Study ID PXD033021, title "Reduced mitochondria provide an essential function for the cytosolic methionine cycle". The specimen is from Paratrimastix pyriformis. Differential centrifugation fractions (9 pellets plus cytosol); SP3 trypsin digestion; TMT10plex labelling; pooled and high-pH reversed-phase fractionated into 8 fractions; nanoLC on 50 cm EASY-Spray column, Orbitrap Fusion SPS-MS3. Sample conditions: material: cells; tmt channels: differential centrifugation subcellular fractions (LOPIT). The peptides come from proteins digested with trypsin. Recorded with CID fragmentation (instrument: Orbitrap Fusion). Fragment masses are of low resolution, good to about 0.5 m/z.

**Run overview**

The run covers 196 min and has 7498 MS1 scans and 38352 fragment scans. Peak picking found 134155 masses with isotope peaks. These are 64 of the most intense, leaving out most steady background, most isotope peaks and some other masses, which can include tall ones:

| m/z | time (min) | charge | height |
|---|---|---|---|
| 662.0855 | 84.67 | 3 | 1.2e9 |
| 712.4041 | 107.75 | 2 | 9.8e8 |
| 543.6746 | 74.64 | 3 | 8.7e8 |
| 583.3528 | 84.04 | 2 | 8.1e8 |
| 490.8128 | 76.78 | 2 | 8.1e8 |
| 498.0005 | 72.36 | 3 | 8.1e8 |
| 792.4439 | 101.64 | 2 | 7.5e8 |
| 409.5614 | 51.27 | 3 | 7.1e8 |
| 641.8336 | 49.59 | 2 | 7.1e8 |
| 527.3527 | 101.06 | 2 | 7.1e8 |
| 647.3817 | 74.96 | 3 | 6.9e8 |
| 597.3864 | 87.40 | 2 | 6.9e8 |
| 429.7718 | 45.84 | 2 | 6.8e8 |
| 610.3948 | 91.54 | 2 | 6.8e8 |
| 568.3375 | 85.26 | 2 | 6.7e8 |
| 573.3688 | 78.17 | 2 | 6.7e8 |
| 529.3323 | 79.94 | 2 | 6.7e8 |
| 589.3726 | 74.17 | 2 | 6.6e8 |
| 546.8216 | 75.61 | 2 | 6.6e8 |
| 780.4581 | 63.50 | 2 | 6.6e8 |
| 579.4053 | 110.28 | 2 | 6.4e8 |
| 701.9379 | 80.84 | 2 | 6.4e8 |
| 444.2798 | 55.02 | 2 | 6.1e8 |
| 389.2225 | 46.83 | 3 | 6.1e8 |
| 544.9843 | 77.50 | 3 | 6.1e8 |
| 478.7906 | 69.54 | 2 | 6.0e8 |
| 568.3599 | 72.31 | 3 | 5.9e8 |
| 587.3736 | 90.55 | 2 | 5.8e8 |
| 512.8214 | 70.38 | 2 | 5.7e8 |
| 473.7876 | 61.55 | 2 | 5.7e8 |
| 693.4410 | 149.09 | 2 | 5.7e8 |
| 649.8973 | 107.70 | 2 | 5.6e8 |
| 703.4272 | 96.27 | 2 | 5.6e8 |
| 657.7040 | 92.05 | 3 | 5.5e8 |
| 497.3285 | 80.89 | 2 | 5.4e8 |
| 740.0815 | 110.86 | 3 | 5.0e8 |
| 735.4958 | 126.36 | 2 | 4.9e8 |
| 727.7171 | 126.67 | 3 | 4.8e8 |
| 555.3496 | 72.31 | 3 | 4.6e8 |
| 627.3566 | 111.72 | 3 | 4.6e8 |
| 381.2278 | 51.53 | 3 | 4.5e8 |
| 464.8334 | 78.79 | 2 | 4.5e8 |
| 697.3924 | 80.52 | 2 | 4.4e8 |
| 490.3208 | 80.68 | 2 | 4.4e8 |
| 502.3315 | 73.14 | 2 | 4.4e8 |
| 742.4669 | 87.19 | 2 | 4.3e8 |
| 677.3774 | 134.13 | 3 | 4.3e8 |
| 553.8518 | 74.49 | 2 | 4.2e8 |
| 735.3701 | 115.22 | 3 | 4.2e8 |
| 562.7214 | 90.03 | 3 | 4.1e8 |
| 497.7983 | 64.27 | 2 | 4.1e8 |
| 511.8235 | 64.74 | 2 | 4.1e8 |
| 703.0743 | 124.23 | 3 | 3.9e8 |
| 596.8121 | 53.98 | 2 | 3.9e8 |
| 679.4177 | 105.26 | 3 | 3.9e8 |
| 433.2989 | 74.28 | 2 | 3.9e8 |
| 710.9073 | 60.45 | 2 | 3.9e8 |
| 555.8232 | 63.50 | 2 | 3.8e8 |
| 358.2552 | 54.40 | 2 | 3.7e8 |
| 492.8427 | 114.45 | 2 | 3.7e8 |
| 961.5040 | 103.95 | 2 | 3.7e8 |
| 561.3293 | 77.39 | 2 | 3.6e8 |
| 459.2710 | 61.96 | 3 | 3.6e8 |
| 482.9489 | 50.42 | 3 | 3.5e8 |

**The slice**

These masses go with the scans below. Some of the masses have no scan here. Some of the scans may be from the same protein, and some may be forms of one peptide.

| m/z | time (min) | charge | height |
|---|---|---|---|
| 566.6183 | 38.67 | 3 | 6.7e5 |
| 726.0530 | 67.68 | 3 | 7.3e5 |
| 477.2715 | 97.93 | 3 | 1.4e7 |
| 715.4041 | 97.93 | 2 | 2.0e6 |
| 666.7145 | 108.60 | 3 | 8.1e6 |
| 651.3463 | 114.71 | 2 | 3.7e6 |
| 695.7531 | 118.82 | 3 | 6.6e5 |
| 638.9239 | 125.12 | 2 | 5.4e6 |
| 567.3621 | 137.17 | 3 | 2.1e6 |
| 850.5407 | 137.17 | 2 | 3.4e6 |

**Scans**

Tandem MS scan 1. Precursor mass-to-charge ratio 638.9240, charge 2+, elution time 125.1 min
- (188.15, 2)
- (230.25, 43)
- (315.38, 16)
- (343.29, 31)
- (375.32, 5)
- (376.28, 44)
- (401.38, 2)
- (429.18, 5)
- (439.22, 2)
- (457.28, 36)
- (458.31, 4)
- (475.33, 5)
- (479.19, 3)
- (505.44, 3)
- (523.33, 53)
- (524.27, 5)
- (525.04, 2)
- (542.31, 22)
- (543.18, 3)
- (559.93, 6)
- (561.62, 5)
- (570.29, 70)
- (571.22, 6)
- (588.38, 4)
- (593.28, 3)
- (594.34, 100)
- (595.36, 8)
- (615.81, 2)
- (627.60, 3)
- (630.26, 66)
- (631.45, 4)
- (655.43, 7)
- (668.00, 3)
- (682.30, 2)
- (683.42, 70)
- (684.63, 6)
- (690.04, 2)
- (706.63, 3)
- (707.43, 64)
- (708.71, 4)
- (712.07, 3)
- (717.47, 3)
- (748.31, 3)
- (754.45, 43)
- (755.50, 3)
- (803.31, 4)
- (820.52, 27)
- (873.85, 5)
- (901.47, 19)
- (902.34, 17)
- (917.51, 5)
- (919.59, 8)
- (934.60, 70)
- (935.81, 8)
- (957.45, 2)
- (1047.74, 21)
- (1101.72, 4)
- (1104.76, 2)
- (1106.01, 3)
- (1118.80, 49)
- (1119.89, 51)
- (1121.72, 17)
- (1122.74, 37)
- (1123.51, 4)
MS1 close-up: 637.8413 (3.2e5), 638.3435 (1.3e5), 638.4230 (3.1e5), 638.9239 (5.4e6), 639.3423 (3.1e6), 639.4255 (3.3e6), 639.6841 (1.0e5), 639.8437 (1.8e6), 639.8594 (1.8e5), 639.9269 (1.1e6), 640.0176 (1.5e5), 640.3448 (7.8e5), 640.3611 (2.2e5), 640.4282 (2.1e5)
First choice: (+229.16)-LNLIAFK(+229.16)
P(correct): 99%
Protein: ceramide glucosyltransferase (PAPYR_4873, A0ABQ8UJB9)
Assigned peaks: 376.28 y1, 523.33 y2, 594.34 y3, 707.43 y4, 820.52 y5, 934.60 y6, 343.29 b1, 457.28 b2, 570.29 b3, 683.42 b4, 754.45 b5, 901.47 b6, 917.51 y6-NH3, 439.22 b2-H2O, 315.38 a1, 429.18 a2, 542.31 a3, 655.43 a4, 630.26 prec-H2O^2+, 458.31 b2 13C, 524.27 y2 13C, 571.22 b3 13C, 595.36 y3 13C, 755.50 b5 13C

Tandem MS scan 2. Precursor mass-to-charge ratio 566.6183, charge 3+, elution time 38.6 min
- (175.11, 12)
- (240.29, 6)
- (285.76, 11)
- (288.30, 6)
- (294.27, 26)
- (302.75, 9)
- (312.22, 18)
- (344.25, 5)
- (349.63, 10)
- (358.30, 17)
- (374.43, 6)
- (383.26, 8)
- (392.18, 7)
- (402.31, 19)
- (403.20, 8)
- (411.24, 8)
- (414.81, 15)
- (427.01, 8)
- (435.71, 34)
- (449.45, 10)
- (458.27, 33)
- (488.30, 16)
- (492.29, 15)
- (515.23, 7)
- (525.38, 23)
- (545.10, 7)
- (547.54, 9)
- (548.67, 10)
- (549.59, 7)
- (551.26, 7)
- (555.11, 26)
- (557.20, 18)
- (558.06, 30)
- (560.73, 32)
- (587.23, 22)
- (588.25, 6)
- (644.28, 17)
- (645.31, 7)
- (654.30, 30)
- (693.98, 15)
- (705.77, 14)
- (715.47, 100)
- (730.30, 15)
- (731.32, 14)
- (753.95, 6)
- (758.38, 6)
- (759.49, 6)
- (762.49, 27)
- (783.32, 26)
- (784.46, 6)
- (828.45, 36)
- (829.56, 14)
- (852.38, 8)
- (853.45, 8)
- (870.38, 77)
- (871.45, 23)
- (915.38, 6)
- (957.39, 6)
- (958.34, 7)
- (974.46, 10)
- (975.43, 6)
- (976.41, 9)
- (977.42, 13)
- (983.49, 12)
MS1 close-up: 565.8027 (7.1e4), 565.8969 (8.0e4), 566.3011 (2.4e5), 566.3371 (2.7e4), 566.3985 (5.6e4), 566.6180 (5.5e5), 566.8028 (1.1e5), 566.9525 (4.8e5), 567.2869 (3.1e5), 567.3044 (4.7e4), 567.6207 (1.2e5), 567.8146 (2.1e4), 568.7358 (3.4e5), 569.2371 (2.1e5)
First choice: (+229.16)-NNEQISEENVHR
P(correct): 99%
Protein: Uncharacterized protein (PAPYR_5847, A0ABQ8UGS9)
Assigned peaks: 175.11 y1, 312.22 y2, 411.24 y3, 525.38 y4, 654.30 y5, 783.32 y6, 392.18 y6^2+, 870.38 y7, 435.71 y7^2+, 983.49 y8, 492.29 y8^2+, 344.25 b1, 715.47 b4, 828.45 b5, 915.38 b6, 644.28 b9^2+, 693.98 b10^2+, 762.49 b11^2+, 383.26 y6-H2O^2+, 852.38 y7-H2O, 449.45 b6-H2O^2+, 294.27 y2-H2O or b3^2+, 458.27 b2 or b6^2+, 587.23 b3 or b8^2+, 560.73 prec-H2O^3+, 784.46 y6 13C, 829.56 b5 13C, 871.45 y7 13C

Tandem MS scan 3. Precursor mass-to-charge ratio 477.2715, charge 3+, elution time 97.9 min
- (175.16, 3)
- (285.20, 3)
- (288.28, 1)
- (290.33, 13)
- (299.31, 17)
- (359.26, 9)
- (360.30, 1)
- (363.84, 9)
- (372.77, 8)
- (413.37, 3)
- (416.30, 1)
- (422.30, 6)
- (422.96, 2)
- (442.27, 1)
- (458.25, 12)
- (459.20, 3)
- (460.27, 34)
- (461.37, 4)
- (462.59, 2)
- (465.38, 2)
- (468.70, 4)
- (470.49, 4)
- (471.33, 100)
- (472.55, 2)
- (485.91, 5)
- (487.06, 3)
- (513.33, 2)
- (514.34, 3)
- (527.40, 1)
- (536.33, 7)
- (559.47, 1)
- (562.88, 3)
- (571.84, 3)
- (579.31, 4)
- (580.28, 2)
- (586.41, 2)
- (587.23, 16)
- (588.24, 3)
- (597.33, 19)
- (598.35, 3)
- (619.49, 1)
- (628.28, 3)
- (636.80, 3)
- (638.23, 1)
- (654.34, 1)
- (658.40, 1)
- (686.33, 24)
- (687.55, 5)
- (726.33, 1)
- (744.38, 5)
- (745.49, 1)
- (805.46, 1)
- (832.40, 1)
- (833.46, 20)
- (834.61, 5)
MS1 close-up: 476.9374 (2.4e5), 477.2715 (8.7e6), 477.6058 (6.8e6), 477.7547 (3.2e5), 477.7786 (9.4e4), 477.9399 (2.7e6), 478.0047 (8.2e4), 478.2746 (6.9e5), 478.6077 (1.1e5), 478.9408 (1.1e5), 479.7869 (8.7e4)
First choice: (+229.16)-IDEVFHTAIR
P(correct): 99%
Protein: Rho family small GTPase (PAPYR_1929, A0ABQ8URM4)
Assigned peaks: 175.16 y1, 359.26 y3, 460.27 y4, 597.33 y5, 299.31 y5^2+, 744.38 y6, 372.77 y6^2+, 422.30 y7^2+, 458.25 b2, 587.23 b3, 686.33 b4, 833.46 b5, 485.91 b6^2+, 536.33 b7^2+, 571.84 b8^2+, 628.28 b9^2+, 579.31 y5-H2O, 290.33 y5-H2O^2+, 562.88 b8-H2O^2+, 471.33 prec-H2O^3+, 360.30 y3 13C, 459.20 b2 13C, 461.37 y4 13C, 580.28 y5-H2O 13C, 588.24 b3 13C, 598.35 y5 13C, 745.49 y6 13C, 834.61 b5 13C

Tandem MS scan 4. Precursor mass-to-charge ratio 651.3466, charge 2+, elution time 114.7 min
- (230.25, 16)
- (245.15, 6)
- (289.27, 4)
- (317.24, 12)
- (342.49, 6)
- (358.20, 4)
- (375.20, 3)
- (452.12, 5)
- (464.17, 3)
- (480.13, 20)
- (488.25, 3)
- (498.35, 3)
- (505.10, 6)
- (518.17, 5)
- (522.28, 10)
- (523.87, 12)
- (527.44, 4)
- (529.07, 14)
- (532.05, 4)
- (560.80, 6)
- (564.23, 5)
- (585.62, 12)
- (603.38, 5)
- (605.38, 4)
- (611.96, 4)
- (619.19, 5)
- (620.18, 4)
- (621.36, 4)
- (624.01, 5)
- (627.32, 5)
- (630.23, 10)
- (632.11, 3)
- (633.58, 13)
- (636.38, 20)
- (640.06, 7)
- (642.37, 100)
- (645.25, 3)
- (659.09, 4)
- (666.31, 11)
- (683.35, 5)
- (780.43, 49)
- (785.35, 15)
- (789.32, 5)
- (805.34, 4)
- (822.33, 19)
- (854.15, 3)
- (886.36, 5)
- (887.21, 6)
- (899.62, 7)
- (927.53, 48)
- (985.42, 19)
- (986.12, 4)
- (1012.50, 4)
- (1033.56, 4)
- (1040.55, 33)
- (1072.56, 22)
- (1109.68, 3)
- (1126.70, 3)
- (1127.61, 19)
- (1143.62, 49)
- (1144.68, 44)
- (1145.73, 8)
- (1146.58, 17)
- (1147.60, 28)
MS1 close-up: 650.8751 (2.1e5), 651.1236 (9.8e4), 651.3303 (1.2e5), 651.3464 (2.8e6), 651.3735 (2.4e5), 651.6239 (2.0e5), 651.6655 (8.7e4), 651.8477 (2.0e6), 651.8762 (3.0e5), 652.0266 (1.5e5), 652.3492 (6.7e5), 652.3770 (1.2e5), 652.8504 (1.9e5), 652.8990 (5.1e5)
First choice: (+229.16)-SYWNFLSR
P(correct): 99%
Protein: ceramide glucosyltransferase (PAPYR_4873, A0ABQ8UJB9)
Assigned peaks: 375.20 y3, 522.28 y4, 636.38 y5, 822.33 y6, 985.42 y7, 317.24 b1, 480.13 b2, 666.31 b3, 780.43 b4, 927.53 b5, 1040.55 b6, 1127.61 b7, 245.15 y2-NH3, 358.20 y3-NH3, 805.34 y6-NH3, 1109.68 b7-H2O, 289.27 a1, 642.37 prec-H2O^2+

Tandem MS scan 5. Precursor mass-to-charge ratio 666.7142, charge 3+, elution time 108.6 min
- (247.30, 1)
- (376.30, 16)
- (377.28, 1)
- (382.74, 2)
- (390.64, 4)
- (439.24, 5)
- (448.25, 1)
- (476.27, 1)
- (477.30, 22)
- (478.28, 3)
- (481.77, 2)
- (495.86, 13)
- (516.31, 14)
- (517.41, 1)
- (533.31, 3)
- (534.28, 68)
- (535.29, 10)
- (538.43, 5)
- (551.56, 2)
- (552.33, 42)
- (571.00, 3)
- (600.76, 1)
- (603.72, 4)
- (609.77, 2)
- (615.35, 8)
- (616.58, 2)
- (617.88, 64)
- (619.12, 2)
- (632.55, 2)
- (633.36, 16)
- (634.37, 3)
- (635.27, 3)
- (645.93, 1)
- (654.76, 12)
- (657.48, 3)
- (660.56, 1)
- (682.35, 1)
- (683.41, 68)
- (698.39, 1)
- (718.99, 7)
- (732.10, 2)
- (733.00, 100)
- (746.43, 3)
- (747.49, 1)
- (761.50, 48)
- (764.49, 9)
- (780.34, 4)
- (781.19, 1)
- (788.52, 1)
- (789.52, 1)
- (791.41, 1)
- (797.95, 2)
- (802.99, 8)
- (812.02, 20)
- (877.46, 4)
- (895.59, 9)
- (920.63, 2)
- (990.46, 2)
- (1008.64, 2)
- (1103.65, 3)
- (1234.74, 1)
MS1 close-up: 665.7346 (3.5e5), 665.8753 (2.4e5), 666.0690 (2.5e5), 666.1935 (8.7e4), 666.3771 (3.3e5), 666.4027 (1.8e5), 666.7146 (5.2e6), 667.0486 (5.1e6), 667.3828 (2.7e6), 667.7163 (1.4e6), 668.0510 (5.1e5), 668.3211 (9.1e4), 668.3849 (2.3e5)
First choice: (+229.16)-AHVQDPLIMMVGTK(+229.16)
P(correct): 99%
Protein: Rho family small GTPase (PAPYR_1929, A0ABQ8URM4)
Assigned peaks: 376.30 y1, 477.30 y2, 534.28 y3, 633.36 y4, 764.49 y5, 895.59 y6, 609.77 y9^2+, 780.34 b5, 390.64 b5^2+, 1103.65 b8, 552.33 b8^2+, 617.88 b9^2+, 683.41 b10^2+, 733.00 b11^2+, 761.50 b12^2+, 812.02 b13^2+, 516.31 y3-H2O, 615.35 y4-H2O, 746.43 y5-H2O, 802.99 b13-H2O^2+, 495.86 b7^2+ or y7-H2O^2+, 377.28 y1 13C, 478.28 y2 13C, 517.41 y3-H2O 13C, 535.29 y3 13C, 634.37 y4 13C, 747.49 y5-H2O 13C, 781.19 b5 13C

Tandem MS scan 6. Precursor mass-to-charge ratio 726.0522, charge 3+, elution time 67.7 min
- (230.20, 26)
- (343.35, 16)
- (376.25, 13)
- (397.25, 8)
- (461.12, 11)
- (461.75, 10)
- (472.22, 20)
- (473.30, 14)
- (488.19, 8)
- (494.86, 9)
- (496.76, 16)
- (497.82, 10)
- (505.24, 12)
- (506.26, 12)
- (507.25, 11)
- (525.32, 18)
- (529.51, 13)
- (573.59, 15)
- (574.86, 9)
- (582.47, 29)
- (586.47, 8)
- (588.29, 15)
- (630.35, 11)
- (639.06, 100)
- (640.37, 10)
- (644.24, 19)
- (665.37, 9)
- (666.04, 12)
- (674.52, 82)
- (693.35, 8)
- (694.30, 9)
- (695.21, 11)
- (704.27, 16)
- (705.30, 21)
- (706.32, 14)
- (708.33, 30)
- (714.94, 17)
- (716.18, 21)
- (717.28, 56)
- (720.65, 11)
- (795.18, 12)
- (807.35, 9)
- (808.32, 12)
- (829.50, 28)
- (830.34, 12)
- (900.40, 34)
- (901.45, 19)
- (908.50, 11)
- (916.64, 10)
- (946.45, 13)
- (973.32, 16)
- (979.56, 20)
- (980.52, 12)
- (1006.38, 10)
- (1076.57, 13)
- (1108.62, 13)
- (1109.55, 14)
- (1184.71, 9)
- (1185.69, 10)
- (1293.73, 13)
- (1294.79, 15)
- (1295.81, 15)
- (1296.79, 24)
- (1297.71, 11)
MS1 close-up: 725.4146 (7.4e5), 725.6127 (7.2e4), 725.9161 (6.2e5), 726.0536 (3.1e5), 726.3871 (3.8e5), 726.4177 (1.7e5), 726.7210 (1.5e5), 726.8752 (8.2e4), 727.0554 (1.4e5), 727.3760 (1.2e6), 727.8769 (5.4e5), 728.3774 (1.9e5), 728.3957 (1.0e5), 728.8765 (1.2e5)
First choice: (+229.16)-THGNGPQAGNLALQQDLGR
P(correct): 99%
Protein: Carbamate kinase (PAPYR_6208, A0ABQ8UFR7)
Assigned peaks: 588.29 y5, 716.18 y6, 829.50 y7, 900.40 y8, 1184.71 y11, 397.25 b6^2+, 461.12 b7^2+, 496.76 b8^2+, 582.47 b10^2+, 639.06 b11^2+, 674.52 b12^2+, 795.18 b14^2+, 916.64 b16^2+, 973.32 b17^2+, 525.32 b3 or b9^2+, 830.34 y7 13C, 901.45 y8 13C

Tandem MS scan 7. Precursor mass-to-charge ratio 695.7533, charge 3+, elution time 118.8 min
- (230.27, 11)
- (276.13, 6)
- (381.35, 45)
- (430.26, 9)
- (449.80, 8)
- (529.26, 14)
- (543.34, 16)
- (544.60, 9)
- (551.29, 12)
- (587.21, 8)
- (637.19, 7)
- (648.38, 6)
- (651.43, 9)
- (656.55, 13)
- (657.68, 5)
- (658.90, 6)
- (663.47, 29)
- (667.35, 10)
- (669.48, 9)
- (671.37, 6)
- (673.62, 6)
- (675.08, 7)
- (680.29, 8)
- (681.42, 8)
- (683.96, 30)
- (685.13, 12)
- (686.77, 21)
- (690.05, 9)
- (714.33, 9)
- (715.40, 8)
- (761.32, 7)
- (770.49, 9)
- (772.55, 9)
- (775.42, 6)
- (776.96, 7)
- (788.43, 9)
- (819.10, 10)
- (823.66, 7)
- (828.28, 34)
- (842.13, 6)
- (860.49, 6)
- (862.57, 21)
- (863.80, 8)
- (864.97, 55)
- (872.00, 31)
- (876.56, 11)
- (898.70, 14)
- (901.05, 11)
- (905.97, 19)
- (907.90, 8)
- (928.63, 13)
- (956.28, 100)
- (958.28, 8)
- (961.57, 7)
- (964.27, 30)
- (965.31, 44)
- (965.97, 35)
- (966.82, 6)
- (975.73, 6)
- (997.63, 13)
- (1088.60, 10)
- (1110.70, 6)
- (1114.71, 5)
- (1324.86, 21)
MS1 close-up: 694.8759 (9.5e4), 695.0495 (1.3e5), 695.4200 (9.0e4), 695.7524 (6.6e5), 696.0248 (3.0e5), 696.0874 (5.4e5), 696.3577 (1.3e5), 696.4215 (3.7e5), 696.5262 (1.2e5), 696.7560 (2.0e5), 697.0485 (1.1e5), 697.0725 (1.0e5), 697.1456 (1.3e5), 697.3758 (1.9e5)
First choice: (+229.16)-ISLINQVLVDK(+229.16)NDR
P(correct): 99%
Protein: Carbamate kinase (PAPYR_6208, A0ABQ8UFR7)
Assigned peaks: 381.35 y4^2+, 876.56 y5, 975.73 y6, 1088.60 y7, 828.28 y12^2+, 872.00 y13^2+, 430.26 b2, 543.34 b3, 656.55 b4, 770.49 b5, 449.80 b6^2+, 997.63 b7, 1110.70 b8, 1324.86 b10, 956.28 b13^2+, 898.70 b6 or b12^2+, 690.05 prec-H2O^3+, 657.68 b4 13C

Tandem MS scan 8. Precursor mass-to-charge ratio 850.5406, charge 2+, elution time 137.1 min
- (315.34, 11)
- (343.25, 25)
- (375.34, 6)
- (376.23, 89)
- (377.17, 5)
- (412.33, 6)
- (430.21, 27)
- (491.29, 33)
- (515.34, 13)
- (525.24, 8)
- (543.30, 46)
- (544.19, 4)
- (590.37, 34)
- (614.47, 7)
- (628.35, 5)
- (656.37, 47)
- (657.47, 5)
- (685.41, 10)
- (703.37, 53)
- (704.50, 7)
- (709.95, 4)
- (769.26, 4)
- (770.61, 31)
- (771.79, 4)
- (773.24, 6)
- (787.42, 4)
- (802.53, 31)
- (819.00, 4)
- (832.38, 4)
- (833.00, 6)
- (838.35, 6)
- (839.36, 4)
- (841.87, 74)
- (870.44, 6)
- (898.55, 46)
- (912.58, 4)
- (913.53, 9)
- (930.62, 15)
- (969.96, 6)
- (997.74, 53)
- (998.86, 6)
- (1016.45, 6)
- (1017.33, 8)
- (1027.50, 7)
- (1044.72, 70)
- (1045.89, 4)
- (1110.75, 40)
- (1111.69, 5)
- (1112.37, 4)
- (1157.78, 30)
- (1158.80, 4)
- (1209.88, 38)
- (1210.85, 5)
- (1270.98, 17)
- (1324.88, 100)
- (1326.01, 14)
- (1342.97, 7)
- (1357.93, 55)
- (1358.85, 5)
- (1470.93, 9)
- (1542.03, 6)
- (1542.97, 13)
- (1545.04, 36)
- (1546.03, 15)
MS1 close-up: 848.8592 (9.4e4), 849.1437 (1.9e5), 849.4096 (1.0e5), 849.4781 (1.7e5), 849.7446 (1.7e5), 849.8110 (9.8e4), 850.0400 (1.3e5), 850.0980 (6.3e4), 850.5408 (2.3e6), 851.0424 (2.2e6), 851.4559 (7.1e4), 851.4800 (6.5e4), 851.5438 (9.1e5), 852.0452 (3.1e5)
Against scan 7, this peptide measures about 385.17 Da lighter. The peaks in common include that scan's b2, b3, b4, b5, b7, b8 and b10. Shifted by that mass: that scan's y5 to 491.29 (y2 here), y6 to 590.37 (y3 here), y7 to 703.37 (y4 here).
First choice: (+229.16)-ISLINQVLVDK(+229.16)
P(correct): 99%
Protein: Carbamate kinase (PAPYR_6208, A0ABQ8UFR7)
Assigned peaks: 376.23 y1, 491.29 y2, 590.37 y3, 703.37 y4, 802.53 y5, 930.62 y6, 1044.72 y7, 1157.78 y8, 1270.98 y9, 1357.93 y10, 343.25 b1, 430.21 b2, 543.30 b3, 656.37 b4, 770.61 b5, 898.55 b6, 997.74 b7, 1110.75 b8, 1209.88 b9, 1324.88 b10, 685.41 y4-H2O, 912.58 y6-H2O, 913.53 y6-NH3, 1027.50 y7-NH3, 412.33 b2-H2O, 525.24 b3-H2O, 315.34 a1, 515.34 a3, 628.35 a4, 841.87 prec-H2O^2+, 377.17 y1 13C, 544.19 b3 13C, 657.47 b4 13C, 704.50 y4 13C, 771.79 b5 13C, 998.86 b7 13C, 1045.89 y7 13C, 1111.69 b8 13C, 1158.80 y8 13C, 1210.85 b9 13C, 1326.01 b10 13C, 1358.85 y10 13C

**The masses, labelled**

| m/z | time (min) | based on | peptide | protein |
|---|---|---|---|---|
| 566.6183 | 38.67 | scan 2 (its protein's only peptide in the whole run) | (+229.16)-NNEQISEENVHR | Uncharacterized protein (A0ABQ8UGS9) (rests on one peptide) |
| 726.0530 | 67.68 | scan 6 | (+229.16)-THGNGPQAGNLALQQDLGR | Carbamate kinase (A0ABQ8UFR7) |
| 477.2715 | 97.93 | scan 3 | (+229.16)-IDEVFHTAIR | Rho family small GTPase (A0ABQ8URM4) |
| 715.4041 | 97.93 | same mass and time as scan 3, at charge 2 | (+229.16)-IDEVFHTAIR | Rho family small GTPase (A0ABQ8URM4) |
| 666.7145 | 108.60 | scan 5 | (+229.16)-AHVQDPLIMMVGTK(+229.16) | Rho family small GTPase (A0ABQ8URM4) |
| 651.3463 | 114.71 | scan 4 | (+229.16)-SYWNFLSR | ceramide glucosyltransferase (A0ABQ8UJB9) |
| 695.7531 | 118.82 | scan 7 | (+229.16)-ISLINQVLVDK(+229.16)NDR | Carbamate kinase (A0ABQ8UFR7) |
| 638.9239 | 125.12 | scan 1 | (+229.16)-LNLIAFK(+229.16) | ceramide glucosyltransferase (A0ABQ8UJB9) |
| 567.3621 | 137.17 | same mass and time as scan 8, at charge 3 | (+229.16)-ISLINQVLVDK(+229.16) | Carbamate kinase (A0ABQ8UFR7) |
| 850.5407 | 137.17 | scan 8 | (+229.16)-ISLINQVLVDK(+229.16) | Carbamate kinase (A0ABQ8UFR7) |

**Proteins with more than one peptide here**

- Scans 1 and 4: 2 peptides of ceramide glucosyltransferase (PAPYR_4873, A0ABQ8UJB9). These scans cover residues 117-123 and 195-202 of its 491 residues.
- Scans 3 and 5: 2 peptides of Rho family small GTPase (PAPYR_1929, A0ABQ8URM4). These scans cover residues 103-116 and 156-165 of its 186 residues.
- Scans 6, 7 and 8: 3 peptides of Carbamate kinase (PAPYR_6208, A0ABQ8UFR7). These scans cover residues 50-68 and 110-123 of its 319 residues.